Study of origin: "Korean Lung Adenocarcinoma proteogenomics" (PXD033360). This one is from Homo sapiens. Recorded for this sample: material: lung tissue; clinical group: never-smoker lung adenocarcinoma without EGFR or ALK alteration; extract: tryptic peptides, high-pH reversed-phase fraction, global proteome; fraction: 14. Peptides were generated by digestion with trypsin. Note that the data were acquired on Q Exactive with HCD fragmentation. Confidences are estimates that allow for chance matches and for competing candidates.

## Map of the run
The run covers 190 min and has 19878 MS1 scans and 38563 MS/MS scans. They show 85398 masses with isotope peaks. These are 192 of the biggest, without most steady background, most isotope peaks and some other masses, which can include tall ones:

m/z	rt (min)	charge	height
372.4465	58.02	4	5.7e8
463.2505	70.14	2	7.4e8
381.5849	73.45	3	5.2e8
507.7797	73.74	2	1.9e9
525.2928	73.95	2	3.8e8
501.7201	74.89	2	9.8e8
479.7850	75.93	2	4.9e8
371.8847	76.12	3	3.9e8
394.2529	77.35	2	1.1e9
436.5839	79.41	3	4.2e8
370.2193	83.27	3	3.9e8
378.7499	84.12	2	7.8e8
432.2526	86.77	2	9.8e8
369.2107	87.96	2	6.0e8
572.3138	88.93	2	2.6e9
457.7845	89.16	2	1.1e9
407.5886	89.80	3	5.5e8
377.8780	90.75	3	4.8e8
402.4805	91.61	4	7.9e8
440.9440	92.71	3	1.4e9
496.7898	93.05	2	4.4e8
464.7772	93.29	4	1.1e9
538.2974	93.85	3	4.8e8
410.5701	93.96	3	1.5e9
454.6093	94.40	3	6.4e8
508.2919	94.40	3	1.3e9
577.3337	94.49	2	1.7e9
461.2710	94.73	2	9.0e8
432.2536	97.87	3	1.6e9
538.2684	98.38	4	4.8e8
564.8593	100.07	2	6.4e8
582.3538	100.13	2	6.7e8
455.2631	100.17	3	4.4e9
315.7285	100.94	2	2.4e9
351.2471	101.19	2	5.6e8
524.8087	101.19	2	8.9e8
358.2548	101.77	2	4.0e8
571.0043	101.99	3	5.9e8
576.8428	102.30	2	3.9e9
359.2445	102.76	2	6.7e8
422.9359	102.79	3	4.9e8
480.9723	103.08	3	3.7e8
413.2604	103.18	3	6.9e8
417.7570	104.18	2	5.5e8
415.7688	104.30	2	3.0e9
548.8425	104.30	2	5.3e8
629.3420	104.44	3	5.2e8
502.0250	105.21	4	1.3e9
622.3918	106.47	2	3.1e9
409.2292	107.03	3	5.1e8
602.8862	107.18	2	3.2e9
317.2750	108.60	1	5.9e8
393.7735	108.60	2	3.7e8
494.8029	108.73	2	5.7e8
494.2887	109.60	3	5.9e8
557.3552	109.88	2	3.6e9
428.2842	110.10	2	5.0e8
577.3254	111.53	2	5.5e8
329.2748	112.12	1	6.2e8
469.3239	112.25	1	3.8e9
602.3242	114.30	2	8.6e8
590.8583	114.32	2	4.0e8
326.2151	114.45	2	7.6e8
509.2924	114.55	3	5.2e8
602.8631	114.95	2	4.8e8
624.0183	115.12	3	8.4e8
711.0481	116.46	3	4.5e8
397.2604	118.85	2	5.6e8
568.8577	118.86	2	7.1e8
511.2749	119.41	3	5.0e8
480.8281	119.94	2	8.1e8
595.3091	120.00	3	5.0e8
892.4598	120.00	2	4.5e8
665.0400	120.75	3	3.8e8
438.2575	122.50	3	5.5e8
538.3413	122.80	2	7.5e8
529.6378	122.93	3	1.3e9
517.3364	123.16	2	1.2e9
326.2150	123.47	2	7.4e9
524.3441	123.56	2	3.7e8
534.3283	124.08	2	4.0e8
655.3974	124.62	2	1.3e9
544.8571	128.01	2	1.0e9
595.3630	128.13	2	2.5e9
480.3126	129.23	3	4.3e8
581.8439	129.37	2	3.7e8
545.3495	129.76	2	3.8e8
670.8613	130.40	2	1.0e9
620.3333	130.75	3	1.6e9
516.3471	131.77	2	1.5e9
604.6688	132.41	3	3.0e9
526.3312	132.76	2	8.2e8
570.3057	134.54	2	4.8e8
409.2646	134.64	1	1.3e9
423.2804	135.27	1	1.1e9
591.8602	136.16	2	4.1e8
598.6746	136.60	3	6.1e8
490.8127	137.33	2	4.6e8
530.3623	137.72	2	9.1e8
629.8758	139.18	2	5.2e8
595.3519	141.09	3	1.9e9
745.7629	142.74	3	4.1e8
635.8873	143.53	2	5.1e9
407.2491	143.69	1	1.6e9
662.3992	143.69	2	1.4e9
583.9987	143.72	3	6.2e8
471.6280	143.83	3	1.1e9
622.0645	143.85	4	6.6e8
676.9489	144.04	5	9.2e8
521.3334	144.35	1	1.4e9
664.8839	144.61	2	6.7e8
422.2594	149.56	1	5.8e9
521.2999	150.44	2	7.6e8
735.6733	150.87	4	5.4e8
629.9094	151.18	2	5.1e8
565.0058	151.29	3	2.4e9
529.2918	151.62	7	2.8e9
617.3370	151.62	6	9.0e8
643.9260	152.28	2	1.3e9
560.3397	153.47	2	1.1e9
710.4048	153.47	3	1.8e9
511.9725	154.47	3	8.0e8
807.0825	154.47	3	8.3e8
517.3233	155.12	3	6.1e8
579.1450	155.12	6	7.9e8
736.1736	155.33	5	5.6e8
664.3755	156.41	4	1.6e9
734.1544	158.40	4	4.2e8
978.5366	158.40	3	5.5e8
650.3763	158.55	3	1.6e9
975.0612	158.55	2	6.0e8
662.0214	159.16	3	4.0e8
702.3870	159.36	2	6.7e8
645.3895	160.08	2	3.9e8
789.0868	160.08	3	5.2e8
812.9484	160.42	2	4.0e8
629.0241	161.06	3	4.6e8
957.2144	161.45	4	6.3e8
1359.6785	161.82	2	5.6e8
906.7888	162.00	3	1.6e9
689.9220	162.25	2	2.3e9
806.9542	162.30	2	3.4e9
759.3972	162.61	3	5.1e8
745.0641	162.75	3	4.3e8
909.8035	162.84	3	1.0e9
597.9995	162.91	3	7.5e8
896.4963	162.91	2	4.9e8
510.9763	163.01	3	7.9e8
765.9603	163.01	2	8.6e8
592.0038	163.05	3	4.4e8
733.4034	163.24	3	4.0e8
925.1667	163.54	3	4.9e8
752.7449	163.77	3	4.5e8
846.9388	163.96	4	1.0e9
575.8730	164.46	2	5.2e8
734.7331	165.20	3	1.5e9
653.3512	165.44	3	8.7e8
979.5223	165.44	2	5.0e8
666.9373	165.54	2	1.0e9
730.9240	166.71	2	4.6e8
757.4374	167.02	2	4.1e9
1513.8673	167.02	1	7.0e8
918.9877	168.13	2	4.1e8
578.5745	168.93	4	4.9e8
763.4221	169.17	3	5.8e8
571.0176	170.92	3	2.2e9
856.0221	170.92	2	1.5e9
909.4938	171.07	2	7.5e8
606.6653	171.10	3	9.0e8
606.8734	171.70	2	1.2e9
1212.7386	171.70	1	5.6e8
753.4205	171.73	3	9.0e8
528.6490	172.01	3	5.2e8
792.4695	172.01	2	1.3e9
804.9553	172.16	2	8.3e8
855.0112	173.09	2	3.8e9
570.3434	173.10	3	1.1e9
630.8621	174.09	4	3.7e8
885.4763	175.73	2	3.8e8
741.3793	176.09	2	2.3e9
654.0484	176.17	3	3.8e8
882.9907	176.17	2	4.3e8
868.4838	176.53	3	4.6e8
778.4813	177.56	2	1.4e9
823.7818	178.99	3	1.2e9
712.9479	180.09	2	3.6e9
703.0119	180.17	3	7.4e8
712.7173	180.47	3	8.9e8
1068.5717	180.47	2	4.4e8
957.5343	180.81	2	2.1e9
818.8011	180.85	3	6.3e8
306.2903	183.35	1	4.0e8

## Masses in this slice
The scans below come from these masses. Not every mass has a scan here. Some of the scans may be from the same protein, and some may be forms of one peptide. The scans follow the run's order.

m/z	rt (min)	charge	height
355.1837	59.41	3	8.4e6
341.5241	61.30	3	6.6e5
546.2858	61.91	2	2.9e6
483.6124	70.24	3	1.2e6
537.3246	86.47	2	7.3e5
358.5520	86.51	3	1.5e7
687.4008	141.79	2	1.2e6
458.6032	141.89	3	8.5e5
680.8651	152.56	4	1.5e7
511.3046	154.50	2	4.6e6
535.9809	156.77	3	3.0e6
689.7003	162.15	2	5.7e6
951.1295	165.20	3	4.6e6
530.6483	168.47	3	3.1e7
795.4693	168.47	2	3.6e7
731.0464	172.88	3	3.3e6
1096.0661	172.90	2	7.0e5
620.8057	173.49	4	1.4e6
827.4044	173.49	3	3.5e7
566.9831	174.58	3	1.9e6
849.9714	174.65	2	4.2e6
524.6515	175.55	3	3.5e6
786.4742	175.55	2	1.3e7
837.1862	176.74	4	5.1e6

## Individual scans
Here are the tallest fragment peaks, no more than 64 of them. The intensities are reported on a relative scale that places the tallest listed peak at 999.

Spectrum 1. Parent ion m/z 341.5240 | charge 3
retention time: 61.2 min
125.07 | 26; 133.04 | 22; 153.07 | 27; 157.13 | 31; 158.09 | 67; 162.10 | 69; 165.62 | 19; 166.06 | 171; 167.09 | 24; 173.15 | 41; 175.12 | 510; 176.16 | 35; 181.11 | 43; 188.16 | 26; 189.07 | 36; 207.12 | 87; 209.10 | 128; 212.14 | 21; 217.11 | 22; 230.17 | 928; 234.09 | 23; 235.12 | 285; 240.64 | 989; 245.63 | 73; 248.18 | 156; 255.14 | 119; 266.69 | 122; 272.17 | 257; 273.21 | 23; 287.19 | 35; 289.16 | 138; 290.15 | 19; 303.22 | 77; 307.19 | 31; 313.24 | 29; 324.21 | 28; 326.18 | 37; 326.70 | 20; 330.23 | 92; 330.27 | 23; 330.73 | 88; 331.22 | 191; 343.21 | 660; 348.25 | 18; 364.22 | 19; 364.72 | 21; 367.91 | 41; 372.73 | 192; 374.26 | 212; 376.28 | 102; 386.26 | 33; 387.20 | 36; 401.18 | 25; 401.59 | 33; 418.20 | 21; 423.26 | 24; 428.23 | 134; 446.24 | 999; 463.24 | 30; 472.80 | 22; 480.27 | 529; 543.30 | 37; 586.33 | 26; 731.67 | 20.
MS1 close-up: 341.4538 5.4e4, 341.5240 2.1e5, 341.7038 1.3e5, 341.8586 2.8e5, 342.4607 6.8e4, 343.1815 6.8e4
Identified fragments: y1 +R 175.12, y2 +P 272.17, y3 +A 343.21, y4 +H 480.27, y4^2 240.64, y5^2 +P 289.16, b1 +[TMT6plex]-T 331.22, b2 +D 446.24, b3 +P 543.30, y1-NH3 158.09, y2-NH3 255.14, y3-NH3 326.18, y4-NH3 463.24, b2-H2O 428.23, a1 303.22, int. HA-CO 181.11, int. PH-CO 207.12, int. HA 209.10, int. PH 235.12, intact tag 230.17
Possible identities: {"[TMT6plex]-TDPHAPR": "secure, 99%"}

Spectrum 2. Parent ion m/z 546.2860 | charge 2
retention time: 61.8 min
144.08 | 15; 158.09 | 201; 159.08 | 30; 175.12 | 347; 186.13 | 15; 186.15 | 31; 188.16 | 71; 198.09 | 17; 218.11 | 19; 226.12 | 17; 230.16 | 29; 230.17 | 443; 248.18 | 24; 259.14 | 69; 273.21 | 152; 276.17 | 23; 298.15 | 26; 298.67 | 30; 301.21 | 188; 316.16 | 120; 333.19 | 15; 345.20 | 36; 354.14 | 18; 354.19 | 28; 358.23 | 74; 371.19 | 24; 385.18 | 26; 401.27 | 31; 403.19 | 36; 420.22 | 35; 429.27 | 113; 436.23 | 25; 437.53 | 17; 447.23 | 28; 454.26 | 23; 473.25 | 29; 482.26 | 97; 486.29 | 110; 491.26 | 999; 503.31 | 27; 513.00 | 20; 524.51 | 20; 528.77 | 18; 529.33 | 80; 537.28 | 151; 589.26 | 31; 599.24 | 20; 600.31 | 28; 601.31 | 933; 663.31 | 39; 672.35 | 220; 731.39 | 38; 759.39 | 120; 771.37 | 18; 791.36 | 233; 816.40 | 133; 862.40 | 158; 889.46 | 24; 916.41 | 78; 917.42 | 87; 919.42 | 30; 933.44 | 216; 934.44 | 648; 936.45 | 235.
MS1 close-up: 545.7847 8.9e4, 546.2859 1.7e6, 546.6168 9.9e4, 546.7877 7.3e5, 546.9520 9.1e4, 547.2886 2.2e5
Identified fragments: y1 +R 175.12, y2 +T 276.17, y3 +G 333.19, y4 +S 420.22, y5 +A 491.26, y7 +GD 663.31, y9 +GA 791.36, b1 +[TMT6plex]-A 301.21, b2 +G 358.23, b3 +A 429.27, b4 +G 486.29, b5 +D 601.31, b6 +A 672.35, b7 +S 759.39, b8 +G 816.40, y1-NH3 158.09, y2-NH3 259.14, y3-NH3 316.16, y4-NH3 403.19, y5-H2O 473.25, y6-NH3 589.26, a1 273.21, a3 401.27, a7 731.39, precursor-H2O^2 537.28, int. AS 159.08, intact tag 230.17
Possible identities: {"[TMT6plex]-AGAGDASGTR": "secure, 99%"}

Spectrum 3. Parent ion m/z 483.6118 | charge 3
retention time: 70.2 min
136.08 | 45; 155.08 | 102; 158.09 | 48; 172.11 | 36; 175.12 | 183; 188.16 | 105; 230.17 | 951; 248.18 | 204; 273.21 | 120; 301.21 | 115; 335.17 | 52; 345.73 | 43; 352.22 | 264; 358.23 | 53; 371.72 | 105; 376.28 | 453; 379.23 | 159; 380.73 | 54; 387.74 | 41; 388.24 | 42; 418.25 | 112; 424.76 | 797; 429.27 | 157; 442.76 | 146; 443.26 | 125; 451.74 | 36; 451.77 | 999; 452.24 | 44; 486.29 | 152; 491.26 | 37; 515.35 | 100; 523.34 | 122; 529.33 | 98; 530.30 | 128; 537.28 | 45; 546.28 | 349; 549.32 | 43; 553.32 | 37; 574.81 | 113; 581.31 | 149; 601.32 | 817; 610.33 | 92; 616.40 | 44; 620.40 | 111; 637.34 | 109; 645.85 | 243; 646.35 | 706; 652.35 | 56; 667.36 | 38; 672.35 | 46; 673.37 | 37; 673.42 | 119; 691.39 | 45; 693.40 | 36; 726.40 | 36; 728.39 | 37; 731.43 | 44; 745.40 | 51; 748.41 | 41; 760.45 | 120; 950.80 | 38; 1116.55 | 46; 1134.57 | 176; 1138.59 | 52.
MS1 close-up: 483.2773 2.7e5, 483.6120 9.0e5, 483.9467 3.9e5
Compared with scan 2, the neutral mass is about 357.26 Da heavier. The peaks in common include that scan's b1, b2, b3, b4, b5 and b6.
Identified fragments: y1 +K[TMT6plex] 376.28, y4^2 +GTR 345.73, y6^2 +AS 424.76, y10^2 574.81, b1 +[TMT6plex]-A 301.21, b2 +G 358.23, b3 +A 429.27, b4 +G 486.29, b5 +D 601.32, b6 +A 672.35, b10^2 537.28, y2-NH3 515.35, y3-NH3 616.40, y4-NH3 673.42, y5-NH3 760.45, y5-NH3^2 380.73, a1 273.21, intact tag 230.17
Possible identities: {"[TMT6plex]-AGAGDASGTRK[TMT6plex]": "secure, 99%"}

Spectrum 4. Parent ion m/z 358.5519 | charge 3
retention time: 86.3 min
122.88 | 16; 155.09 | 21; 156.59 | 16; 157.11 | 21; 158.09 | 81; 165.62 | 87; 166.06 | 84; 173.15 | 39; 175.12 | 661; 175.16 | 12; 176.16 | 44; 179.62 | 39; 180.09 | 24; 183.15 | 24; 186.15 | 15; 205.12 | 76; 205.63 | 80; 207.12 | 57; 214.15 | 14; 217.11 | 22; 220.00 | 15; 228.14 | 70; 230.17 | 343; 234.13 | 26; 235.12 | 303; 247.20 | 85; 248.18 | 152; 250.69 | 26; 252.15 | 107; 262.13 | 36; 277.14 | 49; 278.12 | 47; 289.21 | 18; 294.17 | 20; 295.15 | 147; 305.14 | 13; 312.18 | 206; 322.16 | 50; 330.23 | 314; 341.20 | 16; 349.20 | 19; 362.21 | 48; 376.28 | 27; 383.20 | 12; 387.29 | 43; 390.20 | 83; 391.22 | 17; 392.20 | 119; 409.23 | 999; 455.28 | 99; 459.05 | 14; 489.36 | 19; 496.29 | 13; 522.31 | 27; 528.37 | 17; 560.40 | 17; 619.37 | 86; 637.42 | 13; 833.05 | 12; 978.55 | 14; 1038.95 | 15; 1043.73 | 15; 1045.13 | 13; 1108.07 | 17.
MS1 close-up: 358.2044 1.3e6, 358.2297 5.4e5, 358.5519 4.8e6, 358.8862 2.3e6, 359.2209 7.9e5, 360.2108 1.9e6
Identified fragments: y1 +R 175.12, y2 +H 312.18, y2^2 156.59, y3 +P 409.23, y3^2 205.12, y4 +L 522.31, y5 +P 619.37, b2 +[TMT6plex]-QP 455.28, y1-H2O 157.11, y1-NH3 158.09, y2-H2O 294.17, y2-NH3 295.15, y3-H2O 391.22, y3-NH3 392.20, a1 330.23, int. PH-CO 207.12, int. PH 235.12, intact tag 230.17
Possible identities: {"[TMT6plex]-QPPLPHR": "secure, 99%"}

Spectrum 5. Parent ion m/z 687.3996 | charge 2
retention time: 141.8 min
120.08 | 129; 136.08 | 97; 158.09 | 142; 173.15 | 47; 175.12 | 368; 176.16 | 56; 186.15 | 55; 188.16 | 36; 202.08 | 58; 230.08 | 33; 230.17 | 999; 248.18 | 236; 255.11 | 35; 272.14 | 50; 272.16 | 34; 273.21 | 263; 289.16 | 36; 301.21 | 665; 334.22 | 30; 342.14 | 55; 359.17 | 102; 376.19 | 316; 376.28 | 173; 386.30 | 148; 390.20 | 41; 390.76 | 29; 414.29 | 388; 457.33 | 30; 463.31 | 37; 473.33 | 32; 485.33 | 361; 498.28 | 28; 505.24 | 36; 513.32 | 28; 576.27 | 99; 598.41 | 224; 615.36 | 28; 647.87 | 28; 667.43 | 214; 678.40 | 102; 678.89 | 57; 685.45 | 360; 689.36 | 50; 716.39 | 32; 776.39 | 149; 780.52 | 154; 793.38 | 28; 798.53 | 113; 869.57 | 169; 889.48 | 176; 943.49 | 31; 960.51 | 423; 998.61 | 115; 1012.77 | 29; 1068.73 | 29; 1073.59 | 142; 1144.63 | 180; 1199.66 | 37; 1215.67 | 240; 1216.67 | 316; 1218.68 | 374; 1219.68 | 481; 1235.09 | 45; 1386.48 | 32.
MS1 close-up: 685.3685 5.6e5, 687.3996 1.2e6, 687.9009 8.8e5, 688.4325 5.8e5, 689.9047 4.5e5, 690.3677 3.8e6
Identified fragments: y1 +R 175.12, y2 +N 289.16, y3 +S 376.19, y4 +E 505.24, y5 +A 576.27, y6 +L 689.36, y7 +S 776.39, y8 +L 889.48, y9 +A 960.51, y10 +I 1073.59, b1 +[TMT6plex]-A 301.21, b2 +I 414.29, b3 +A 485.33, b4 +L 598.41, b5 +S 685.45, b6 +L 798.53, b7 +A 869.57, b8 +E 998.61, y1-NH3 158.09, y2-NH3 272.14, y3-NH3 359.17, y9-NH3 943.49, b5-H2O 667.43, b6-H2O 780.52, a1 273.21, a2 386.30, a3 457.33, precursor-H2O^2 678.40, precursor-NH3^2 678.89, int. SN 202.08, int. ALS 272.16, intact tag 230.17
Possible identities: {"[TMT6plex]-AIALSLAESNR": "secure, 99%"}

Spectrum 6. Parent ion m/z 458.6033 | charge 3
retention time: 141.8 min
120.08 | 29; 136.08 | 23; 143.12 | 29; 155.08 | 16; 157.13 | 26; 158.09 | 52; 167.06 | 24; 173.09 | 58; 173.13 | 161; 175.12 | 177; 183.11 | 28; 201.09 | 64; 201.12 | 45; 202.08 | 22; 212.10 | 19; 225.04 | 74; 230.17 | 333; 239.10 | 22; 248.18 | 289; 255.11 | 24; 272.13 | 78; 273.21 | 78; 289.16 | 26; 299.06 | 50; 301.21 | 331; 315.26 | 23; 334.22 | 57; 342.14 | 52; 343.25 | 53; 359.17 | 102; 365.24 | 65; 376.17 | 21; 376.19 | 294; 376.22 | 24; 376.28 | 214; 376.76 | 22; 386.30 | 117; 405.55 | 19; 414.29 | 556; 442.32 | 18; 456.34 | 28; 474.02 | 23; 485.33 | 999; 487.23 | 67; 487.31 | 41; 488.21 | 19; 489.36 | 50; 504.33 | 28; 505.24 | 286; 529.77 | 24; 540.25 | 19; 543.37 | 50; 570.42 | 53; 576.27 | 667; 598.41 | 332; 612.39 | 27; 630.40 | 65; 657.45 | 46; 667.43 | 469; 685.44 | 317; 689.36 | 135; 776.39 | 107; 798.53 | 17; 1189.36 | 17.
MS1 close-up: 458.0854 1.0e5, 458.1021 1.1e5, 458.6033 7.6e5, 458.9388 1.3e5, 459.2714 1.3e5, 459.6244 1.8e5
Same neutral mass as scan 5, at another charge and at about the same time. The peaks in common include scan 5's b6, y1, y2, y3, y4, y5, y6 and y7.
Identified fragments: y1 +R 175.12, y2 +N 289.16, y3 +S 376.19, y4 +E 505.24, y5 +A 576.27, y6 +L 689.36, y7 +S 776.39, b1 +[TMT6plex]-A 301.21, b2 +I 414.29, b3 +A 485.33, b4 +L 598.41, b5 +S 685.44, b6 +L 798.53, y1-NH3 158.09, y2-NH3 272.13, y3-NH3 359.17, y4-H2O 487.23, y4-NH3 488.21, b5-H2O 667.43, a1 273.21, a2 386.30, a4 570.42, a5 657.45, int. AE-CO 173.09, int. LS-CO 173.13, int. LS-H2O 183.11, int. AE 201.09, int. LS 201.12, int. SN 202.08, intact tag 230.17
Possible identities: {"[TMT6plex]-AIALSLAESNR": "secure, 99%"}

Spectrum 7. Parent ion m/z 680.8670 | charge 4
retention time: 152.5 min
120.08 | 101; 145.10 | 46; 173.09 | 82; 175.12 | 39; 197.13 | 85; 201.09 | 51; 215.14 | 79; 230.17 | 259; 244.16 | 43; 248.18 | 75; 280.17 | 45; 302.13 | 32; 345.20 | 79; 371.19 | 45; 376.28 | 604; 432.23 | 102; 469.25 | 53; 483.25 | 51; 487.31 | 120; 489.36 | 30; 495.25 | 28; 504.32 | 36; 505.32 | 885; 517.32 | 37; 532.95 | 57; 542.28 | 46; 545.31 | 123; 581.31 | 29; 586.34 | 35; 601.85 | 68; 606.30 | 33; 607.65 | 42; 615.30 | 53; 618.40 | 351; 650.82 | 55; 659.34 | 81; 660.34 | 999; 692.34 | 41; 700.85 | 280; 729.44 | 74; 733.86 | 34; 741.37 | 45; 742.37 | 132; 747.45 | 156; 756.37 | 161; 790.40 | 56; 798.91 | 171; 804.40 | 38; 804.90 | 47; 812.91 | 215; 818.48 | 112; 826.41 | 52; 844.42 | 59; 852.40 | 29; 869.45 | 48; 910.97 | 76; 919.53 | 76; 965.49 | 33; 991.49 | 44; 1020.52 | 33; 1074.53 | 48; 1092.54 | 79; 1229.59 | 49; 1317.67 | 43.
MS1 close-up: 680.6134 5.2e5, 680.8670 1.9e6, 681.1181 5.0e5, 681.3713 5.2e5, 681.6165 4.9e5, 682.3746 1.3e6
Identified fragments: y1 +K[TMT6plex] 376.28, y2 +E 505.32, y3 +I 618.40, y4 +E 747.45, y5 +A 818.48, y6 +T 919.53, b1 +[TMT6plex]-D 345.20, b2 +S 432.23, b3 +L 545.31, b4 +D 660.34, b6 +PS 844.42, b7 +F 991.49, b8 +T 1092.54, b9 +H 1229.59, b9^2 615.30, b10^2 +A 650.82, y2-H2O 487.31, y2-H2O^2 244.16, y4-H2O 729.44, b6-H2O 826.41, b8-H2O 1074.53, b9-H2O^2 606.30, a3 517.32, int. TA-CO 145.10, int. TA 173.09, int. LT-H2O 197.13, int. AE 201.09, int. LT 215.14, int. TAE 302.13, imm(F) 120.08, intact tag 230.17
Possible identities: {"[TMT6plex]-DSLDPSFTHAM[Oxidation]QLLTAEIEK[TMT6plex]": "probable, 90%"}

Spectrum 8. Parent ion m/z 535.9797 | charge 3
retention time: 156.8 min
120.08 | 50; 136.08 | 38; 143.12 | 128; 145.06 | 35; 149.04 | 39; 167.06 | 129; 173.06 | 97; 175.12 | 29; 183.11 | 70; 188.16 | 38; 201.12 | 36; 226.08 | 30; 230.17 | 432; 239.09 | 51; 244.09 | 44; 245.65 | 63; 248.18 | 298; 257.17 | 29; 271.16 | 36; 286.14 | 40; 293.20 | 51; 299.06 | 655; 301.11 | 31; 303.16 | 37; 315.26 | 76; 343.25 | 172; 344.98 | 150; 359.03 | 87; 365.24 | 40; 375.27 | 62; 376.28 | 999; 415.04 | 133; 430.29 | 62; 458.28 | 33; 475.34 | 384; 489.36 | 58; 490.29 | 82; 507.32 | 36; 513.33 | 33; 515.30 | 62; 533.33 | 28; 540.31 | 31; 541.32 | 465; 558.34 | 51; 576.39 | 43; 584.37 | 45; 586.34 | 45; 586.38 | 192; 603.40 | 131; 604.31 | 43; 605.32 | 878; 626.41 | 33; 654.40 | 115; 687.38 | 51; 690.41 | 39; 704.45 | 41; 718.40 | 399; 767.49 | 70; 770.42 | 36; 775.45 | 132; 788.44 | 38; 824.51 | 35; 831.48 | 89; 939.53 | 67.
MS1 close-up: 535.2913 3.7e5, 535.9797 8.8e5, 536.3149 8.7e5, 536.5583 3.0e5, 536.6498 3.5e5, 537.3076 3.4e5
Identified fragments: y1 +K[TMT6plex] 376.28, y2 +V 475.34, y3 +Q 603.40, y5 +GD 775.45, b1 +[TMT6plex]-I 343.25, b2 +M[Oxidation] 490.29, b3 +D 605.32, b4 +L 718.40, b5 +L 831.48, y3-NH3 586.38, b3-CH4SO 541.32, b4-CH4SO 654.40, b5-CH4SO 767.49, b6-CH4SO 824.51, b7-CH4SO 939.53, a1 315.26, a4 690.41, int. GD-CO 145.06, int. GD 173.06, int. DQ 244.09, int. LGD 286.14, int. GDQ 301.11, intact tag 230.17
Possible identities: {"[TMT6plex]-IM[Oxidation]DLLGDQVK[TMT6plex]": "secure, 99%"}

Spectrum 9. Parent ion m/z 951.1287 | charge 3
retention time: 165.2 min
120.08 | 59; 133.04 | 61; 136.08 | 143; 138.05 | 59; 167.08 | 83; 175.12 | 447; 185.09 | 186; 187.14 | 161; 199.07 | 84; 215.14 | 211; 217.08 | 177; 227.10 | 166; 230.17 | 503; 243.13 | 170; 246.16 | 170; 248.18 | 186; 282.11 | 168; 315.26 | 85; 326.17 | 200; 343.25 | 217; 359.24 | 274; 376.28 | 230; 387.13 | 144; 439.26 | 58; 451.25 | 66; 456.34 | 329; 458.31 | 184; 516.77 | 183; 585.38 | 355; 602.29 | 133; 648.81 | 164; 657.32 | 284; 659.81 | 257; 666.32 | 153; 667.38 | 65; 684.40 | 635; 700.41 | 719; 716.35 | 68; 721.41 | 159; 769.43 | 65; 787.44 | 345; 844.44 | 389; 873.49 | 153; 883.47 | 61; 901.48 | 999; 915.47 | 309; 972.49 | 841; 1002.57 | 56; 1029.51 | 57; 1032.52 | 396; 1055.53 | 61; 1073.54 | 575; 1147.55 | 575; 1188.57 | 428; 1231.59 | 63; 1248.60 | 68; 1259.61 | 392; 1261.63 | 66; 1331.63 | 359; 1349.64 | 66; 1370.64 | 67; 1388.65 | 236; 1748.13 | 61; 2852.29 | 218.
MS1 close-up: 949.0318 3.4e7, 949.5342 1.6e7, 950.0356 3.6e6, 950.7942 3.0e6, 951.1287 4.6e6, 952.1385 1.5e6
Identified fragments: y1 +R 175.12, y2 +A 246.16, y3 +L 359.24, y4 +V 458.31, y6 +PE 684.40, y7 +C[Carbamidomethyl] 844.44, y8 +A 915.47, y9 +G 972.49, y10 +T 1073.54, y11 +D 1188.57, y12 +A 1259.61, y13 +E 1388.65, b1 +[TMT6plex]-L 343.25, b2 +L 456.34, b3 +E 585.38, b4 +D 700.41, b5 +S 787.44, b6 +N 901.48, b7 +M 1032.52, b8 +D 1147.55, b9 +T 1248.60, b10 +T 1349.64, y6-NH3 667.38, y10-H2O 1055.53, y13-H2O 1370.64, b5-H2O 769.43, b6-H2O 883.47, b10-H2O 1331.63, a1 315.26, a6 873.49, int. TL-CO 187.14, int. DT-H2O 199.07, int. TL 215.14, int. DT 217.08, int. PE 227.10, int. LE 243.13, int. PEV 326.17, int. C[Carbamidomethyl]PE 387.13, int. PEVL 439.26, imm(C(cam)) 133.04, intact tag 230.17
Possible identities: {"[TMT6plex]-LLEDSNMDTTLEADTGAC[Carbamidomethyl]PEVLAR picked at isotope +1": "secure, 99%"}

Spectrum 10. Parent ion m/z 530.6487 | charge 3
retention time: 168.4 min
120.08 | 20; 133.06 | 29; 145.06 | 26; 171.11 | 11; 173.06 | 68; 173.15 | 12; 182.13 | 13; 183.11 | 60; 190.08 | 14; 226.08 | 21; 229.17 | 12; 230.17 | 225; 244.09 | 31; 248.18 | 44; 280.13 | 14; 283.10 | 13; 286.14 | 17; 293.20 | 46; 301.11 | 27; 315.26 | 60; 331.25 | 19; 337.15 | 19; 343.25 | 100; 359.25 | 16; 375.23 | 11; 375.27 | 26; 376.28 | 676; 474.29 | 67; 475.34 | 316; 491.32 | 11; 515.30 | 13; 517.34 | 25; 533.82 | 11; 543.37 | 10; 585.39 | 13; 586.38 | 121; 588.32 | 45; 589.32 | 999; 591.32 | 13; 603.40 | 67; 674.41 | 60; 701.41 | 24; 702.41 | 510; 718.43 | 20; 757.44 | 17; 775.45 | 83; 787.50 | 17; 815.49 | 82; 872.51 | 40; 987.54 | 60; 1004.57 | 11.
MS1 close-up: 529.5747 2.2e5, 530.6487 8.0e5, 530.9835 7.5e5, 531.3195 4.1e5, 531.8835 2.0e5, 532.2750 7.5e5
Relative to scan 8, this peptide measures about 15.99 Da lighter. Shared peaks include that scan's b1, y1, y2, y3 and y5. Shifted by that mass: scan 8's b2 to 474.29, b3 to 589.32, b4 to 702.41, b5 to 815.49.
Identified fragments: y1 +K[TMT6plex] 376.28, y2 +V 475.34, y3 +Q 603.40, y4 +D 718.43, y5 +G 775.45, b1 +[TMT6plex]-I 343.25, b2 +M 474.29, b3 +D 589.32, b4 +L 702.41, b5 +L 815.49, b6 +G 872.51, b7 +D 987.54, y1-NH3 359.25, y3-H2O 585.39, y3-NH3 586.38, y4-NH3 701.41, y5-H2O 757.44, a1 315.26, a4 674.41, a5 787.50, int. GD-CO 145.06, int. LG 171.11, int. GD 173.06, int. DQ 244.09, int. LGD 286.14, int. GDQ 301.11, intact tag 230.17
Possible identities: {"[TMT6plex]-IMDLLGDQVK[TMT6plex]": "secure, 99%"}

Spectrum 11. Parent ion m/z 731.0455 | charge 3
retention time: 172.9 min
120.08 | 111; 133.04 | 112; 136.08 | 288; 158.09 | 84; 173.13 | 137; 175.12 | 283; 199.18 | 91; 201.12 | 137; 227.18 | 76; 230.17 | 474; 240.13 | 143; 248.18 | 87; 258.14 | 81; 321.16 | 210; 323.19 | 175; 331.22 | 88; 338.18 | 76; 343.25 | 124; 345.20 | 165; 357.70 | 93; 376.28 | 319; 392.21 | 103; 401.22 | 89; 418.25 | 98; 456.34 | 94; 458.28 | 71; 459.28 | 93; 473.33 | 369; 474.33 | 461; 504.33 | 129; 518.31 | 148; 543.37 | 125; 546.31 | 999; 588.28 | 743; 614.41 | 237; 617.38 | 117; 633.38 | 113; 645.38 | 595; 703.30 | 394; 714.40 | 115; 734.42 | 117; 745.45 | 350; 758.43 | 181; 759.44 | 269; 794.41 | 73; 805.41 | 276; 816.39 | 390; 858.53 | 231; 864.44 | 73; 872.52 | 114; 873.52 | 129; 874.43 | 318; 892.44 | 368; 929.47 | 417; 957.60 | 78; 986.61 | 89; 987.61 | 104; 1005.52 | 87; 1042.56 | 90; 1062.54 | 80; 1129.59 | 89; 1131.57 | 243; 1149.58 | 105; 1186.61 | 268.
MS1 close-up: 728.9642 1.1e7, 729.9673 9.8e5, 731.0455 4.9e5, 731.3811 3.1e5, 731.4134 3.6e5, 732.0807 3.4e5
Identified fragments: y1 +R 175.12, y2 +Y 338.18, y4 +SY 588.28, y5 +D 703.30, y6 +L 816.39, y7 +L 929.47, y8 +L 1042.56, y9 +S 1129.59, y10 +G 1186.61, b1 +[TMT6plex]-T 331.22, b2 +S 418.25, b3 +Q 546.31, b4 +V 645.38, b5 +C[Carbamidomethyl] 805.41, b6 +S 892.44, b7 +L 1005.52, b8 +G 1062.54, b9 +S 1149.58, y1-NH3 158.09, y2-NH3 321.16, b6-H2O 874.43, b9-H2O 1131.57, a3 518.31, a4 617.38, a6 864.44, int. SL-CO 173.13, int. LL-CO 199.18, int. SL 201.12, int. LL 227.18, int. SLG-H2O 240.13, int. SLG 258.14, imm(C(cam)) 133.04, imm(Y) 136.08, intact tag 230.17
Possible identities: {"[TMT6plex]-TSQVC[Carbamidomethyl]SLGSLLLDSYYR": "secure, 99%"}

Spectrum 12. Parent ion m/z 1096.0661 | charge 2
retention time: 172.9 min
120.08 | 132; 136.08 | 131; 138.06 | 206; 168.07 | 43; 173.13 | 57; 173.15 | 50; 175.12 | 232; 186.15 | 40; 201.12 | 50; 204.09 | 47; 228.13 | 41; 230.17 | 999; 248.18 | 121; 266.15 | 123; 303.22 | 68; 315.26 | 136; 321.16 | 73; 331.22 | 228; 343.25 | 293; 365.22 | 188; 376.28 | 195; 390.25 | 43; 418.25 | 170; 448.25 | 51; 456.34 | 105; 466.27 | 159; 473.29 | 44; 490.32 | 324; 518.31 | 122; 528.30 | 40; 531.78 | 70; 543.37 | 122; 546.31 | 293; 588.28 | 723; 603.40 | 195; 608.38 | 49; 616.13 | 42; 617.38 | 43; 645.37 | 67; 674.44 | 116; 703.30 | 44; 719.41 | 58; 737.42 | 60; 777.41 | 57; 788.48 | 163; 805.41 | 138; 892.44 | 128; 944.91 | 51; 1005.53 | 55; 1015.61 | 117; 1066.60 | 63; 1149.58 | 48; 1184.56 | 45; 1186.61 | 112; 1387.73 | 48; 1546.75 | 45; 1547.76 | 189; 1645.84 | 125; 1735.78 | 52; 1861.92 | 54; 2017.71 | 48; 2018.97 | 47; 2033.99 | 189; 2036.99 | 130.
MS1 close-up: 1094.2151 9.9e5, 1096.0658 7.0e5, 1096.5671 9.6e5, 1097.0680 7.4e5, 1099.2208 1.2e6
Same neutral mass as scan 11, in a different charge state and at about the same time. The peaks in common include scan 11's b5, b6, b7, b9, y1, y4, y5 and y10.
Identified fragments: y1 +R 175.12, y4 +SYY 588.28, y5 +D 703.30, y10 1186.61, y13 +C[Carbamidomethyl]SL 1546.75, b1 +[TMT6plex]-T 331.22, b2 +S 418.25, b3 +Q 546.31, b4 +V 645.37, b5 +C[Carbamidomethyl] 805.41, b6 +S 892.44, b7 +L 1005.53, b9 +GS 1149.58, y2-NH3 321.16, b3-H2O 528.30, a1 303.22, a2 390.25, a3 518.31, a4 617.38, a5 777.41, imm(Y) 136.08, intact tag 230.17
Possible identities: {"[TMT6plex]-TSQVC[Carbamidomethyl]SLGSLLLDSYYR": "secure, 99%"}

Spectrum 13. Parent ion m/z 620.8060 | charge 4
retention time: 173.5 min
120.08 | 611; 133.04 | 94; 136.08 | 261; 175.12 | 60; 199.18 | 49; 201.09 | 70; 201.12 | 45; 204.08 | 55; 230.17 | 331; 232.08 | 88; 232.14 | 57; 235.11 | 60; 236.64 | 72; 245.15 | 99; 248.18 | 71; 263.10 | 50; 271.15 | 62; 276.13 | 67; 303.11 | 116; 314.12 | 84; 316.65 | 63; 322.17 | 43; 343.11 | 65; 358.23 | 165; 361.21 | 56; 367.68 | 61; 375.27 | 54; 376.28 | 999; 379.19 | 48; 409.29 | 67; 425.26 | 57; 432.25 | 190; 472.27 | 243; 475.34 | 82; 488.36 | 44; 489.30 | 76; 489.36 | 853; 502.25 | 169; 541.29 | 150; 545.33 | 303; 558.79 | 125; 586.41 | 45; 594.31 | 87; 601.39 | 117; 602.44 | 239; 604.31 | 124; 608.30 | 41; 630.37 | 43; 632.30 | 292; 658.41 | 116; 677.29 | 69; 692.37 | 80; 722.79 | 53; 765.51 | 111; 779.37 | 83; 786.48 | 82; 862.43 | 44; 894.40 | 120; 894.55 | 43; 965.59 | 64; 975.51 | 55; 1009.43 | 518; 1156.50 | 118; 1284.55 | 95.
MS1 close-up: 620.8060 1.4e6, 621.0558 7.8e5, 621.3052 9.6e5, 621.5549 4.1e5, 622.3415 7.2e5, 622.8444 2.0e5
Identified fragments: y1 +K[TMT6plex] 376.28, y2 +I 489.36, y3 +L 602.44, y4 +Y 765.51, y5 +E 894.55, y6 +A 965.59, b1 +[TMT6plex]-Q 358.23, b2 +N 472.27, b3 +C[Carbamidomethyl] 632.30, b4 +F 779.37, b5 +D 894.40, b6 +D 1009.43, b7 +F 1156.50, b8 +Q 1284.55, a3 604.31, int. AE 201.09, int. C[Carbamidomethyl]A-CO 204.08, int. C[Carbamidomethyl]A 232.08, int. FD-CO 235.11, int. FD 263.10, int. FQ 276.13, int. C[Carbamidomethyl]AA 303.11, imm(F) 120.08, imm(C(cam)) 133.04, imm(Y) 136.08, intact tag 230.17
Possible identities: {"[TMT6plex]-QNC[Carbamidomethyl]FDDFQC[Carbamidomethyl]AAEYLIK[TMT6plex]": "secure, 99%"}

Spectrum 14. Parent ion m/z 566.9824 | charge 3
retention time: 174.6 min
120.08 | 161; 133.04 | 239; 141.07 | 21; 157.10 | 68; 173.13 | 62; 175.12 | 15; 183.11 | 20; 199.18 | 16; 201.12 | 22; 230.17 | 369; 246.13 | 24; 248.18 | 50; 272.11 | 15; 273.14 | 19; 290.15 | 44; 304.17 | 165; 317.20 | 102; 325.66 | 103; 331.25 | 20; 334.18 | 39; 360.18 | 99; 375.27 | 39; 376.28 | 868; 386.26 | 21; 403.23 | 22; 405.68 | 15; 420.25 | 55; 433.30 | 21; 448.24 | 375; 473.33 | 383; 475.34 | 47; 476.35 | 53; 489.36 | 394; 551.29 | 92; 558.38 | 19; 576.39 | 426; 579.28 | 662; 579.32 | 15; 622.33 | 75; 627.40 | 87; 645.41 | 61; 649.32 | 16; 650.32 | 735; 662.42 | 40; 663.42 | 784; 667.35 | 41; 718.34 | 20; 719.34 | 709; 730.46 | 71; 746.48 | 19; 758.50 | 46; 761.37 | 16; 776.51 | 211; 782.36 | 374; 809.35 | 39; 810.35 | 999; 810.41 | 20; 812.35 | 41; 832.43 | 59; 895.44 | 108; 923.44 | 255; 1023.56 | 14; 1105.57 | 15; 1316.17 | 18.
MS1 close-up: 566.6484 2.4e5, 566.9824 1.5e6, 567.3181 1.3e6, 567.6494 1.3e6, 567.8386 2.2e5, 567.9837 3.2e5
Identified fragments: y1 +K[TMT6plex] 376.28, y2 +L 489.36, y3 +S 576.39, y4 +S 663.42, y5 +L 776.51, b1 +[TMT6plex]-S 317.20, b2 +M 448.24, b3 +M 579.28, b4 +A 650.32, b5 +C[Carbamidomethyl] 810.35, b6 +L 923.44, y3-H2O 558.38, y4-H2O 645.41, y5-H2O 758.50, a2 420.25, a3 551.29, a4 622.33, a5 782.36, a6 895.44, int. LS-CO 173.13, int. LS-H2O 183.11, int. LS 201.12, imm(C(cam)) 133.04, intact tag 230.17
Possible identities: {"[TMT6plex]-SMMAC[Carbamidomethyl]LLSSLK[TMT6plex]": "secure, 99%"}

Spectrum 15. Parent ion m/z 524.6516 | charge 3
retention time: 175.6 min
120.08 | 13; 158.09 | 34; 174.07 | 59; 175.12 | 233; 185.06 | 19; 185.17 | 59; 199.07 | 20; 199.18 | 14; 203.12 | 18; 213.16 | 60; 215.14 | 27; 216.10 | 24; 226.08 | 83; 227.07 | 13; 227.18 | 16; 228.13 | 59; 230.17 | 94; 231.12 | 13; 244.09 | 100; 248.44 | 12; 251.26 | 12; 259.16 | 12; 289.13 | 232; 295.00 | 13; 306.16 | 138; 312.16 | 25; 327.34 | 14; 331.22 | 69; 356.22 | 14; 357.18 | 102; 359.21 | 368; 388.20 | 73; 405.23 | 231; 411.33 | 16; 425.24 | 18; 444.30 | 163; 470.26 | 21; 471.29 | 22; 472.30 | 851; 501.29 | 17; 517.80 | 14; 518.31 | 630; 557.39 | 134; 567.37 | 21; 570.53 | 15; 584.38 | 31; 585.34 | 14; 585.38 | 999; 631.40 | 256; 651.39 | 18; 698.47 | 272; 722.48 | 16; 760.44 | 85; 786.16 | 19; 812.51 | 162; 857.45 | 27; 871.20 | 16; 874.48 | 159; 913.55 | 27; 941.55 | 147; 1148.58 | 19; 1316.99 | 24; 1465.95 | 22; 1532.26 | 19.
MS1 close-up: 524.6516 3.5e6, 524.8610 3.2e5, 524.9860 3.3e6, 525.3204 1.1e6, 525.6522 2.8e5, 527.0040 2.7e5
Identified fragments: y1 +R 175.12, y2 +M 306.16, y3 +V 405.23, y4 +L 518.31, y5 +I 631.40, y6 +E 760.44, y7 +N 874.48, b1 +[TMT6plex]-E 359.21, b2 +L 472.30, b3 +I 585.38, b4 +I 698.47, b5 +N 812.51, b6 +E 941.55, y1-NH3 158.09, y2-NH3 289.13, y3-NH3 388.20, y4-NH3 501.29, y7-NH3 857.45, b3-H2O 567.37, a1 331.22, a2 444.30, a3 557.39, a6 913.55, int. LV-CO 185.17, int. LI-CO 199.18, int. VM-CO 203.12, int. LV 213.16, int. NE-CO 216.10, int. NE-H2O 226.08, int. LI 227.18, int. IN 228.13, int. VM 231.12, int. NE 244.09, int. EIL 356.22, int. INE 357.18, int. IINE 470.26, intact tag 230.17
Possible identities: {"[TMT6plex]-ELIINEILVMR": "secure, 99%"}

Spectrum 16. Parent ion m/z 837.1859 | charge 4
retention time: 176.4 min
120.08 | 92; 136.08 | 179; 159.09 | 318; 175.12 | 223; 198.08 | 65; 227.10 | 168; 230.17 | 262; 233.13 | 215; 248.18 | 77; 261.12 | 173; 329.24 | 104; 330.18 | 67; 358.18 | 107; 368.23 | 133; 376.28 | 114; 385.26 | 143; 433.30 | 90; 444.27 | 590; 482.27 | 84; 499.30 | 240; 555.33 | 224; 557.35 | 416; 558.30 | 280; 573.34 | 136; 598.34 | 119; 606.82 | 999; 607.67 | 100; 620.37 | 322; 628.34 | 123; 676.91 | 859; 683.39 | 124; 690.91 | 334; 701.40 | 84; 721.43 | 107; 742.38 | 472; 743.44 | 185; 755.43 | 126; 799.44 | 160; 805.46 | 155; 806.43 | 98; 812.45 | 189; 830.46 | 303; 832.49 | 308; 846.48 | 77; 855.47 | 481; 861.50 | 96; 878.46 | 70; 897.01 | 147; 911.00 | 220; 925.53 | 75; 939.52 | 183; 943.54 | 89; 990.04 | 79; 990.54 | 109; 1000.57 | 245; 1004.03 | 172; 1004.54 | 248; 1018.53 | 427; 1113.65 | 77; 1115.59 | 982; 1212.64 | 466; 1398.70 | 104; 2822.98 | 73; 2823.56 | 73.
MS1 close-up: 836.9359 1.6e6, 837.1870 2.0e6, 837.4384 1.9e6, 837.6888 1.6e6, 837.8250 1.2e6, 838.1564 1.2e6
Identified fragments: y1 +R 175.12, y3 +PL 385.26, y4 +N 499.30, y5 +E 628.34, y6 +N 742.38, y7 +L 855.47, y8 +Y 1018.53, y9 +P 1115.59, y9^2 558.30, y10 +P 1212.64, y10^2 606.82, y12 +GE 1398.70, b1 +[TMT6plex]-V 329.24, b2 +D 444.27, b3 +I 557.35, b5 +WS 830.46, b6 +L 943.54, b7 +G 1000.57, b8 +I 1113.65, y3-NH3 368.23, y4-NH3 482.27, b5-H2O 812.45, b6-H2O 925.53, int. EP 227.10, int. PY-CO 233.13, int. PY 261.12, int. PPY 358.18, imm(Y) 136.08, imm(W) 159.09, intact tag 230.17
Possible identities: {"[TMT6plex]-VDIWSLGIM[Oxidation]AIEMIEGEPPYLNENPLR picked at isotope +1": "uncertain, 55%", "[TMT6plex]-VDIWSLGIMAIEM[Oxidation]IEGEPPYLNENPLR picked at isotope +1": "uncertain, 45%"}
Too few site-determining ions to place the modification firmly.

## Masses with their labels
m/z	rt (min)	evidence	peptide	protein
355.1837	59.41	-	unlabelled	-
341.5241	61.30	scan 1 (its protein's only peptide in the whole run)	[TMT6plex]-TDPHAPR	ACAD10 (rests on one peptide)
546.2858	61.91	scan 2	[TMT6plex]-AGAGDASGTR	HACD2
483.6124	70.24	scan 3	[TMT6plex]-AGAGDASGTRK[TMT6plex]	HACD2
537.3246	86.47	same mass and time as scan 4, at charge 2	[TMT6plex]-QPPLPHR	KHDRBS1
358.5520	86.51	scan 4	[TMT6plex]-QPPLPHR	KHDRBS1
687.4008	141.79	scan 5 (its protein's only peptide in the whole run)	[TMT6plex]-AIALSLAESNR	USP25 (rests on one peptide)
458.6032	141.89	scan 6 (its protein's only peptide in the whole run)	[TMT6plex]-AIALSLAESNR	USP25 (rests on one peptide)
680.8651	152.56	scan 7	[TMT6plex]-DSLDPSFTHAM[Oxidation]QLLTAEIEK[TMT6plex]	KHDRBS1
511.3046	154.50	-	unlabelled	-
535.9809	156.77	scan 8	[TMT6plex]-IM[Oxidation]DLLGDQVK[TMT6plex]	MAOA
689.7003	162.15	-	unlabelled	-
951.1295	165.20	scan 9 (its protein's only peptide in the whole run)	[TMT6plex]-LLEDSNMDTTLEADTGAC[Carbamidomethyl]PEVLAR picked at isotope +1	RASAL1 (rests on one peptide)
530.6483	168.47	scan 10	[TMT6plex]-IMDLLGDQVK[TMT6plex]	MAOA
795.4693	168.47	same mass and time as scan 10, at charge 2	[TMT6plex]-IMDLLGDQVK[TMT6plex]	MAOA
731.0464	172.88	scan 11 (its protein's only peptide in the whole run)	[TMT6plex]-TSQVC[Carbamidomethyl]SLGSLLLDSYYR	MTMR6 (rests on one peptide)
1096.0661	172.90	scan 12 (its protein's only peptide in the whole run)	[TMT6plex]-TSQVC[Carbamidomethyl]SLGSLLLDSYYR	MTMR6 (rests on one peptide)
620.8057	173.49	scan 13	[TMT6plex]-QNC[Carbamidomethyl]FDDFQC[Carbamidomethyl]AAEYLIK[TMT6plex]	PREP
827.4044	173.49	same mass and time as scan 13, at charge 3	[TMT6plex]-QNC[Carbamidomethyl]FDDFQC[Carbamidomethyl]AAEYLIK[TMT6plex]	PREP
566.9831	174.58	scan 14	[TMT6plex]-SMMAC[Carbamidomethyl]LLSSLK[TMT6plex]	OGA
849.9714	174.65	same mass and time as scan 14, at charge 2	[TMT6plex]-SMMAC[Carbamidomethyl]LLSSLK[TMT6plex]	OGA
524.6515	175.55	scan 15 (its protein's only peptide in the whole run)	[TMT6plex]-ELIINEILVMR	PAK1 (or a close relative) (rests on one peptide)
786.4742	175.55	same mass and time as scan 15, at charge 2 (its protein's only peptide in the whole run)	[TMT6plex]-ELIINEILVMR	PAK1 (or a close relative) (rests on one peptide)
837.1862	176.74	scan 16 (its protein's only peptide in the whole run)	[TMT6plex]-VDIWSLGIM[Oxidation]AIEMIEGEPPYLNENPLR picked at isotope +1 (site uncertain)	PAK1 (rests on one peptide)

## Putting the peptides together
- Scans 2 and 3: 2 peptides of Very-long-chain (3R)-3-hydroxyacyl-CoA dehydratase 2 (HACD2, Q6Y1H2). These scans cover residues 20-30 of its 254 residues.
- Scans 4 and 7: 2 peptides of KH domain-containing, RNA-binding, signal transduction-associated protein 1 (KHDRBS1, Q07666). These scans cover residues 37-43 and 112-131 of its 443 residues.
- Scans 15 and 16: 2 peptides of Serine/threonine-protein kinase PAK 1 (PAK1, Q13153). These scans cover residues 310-320 and 445-471 of its 545 residues. 1 of the peptides could also come from a close relative.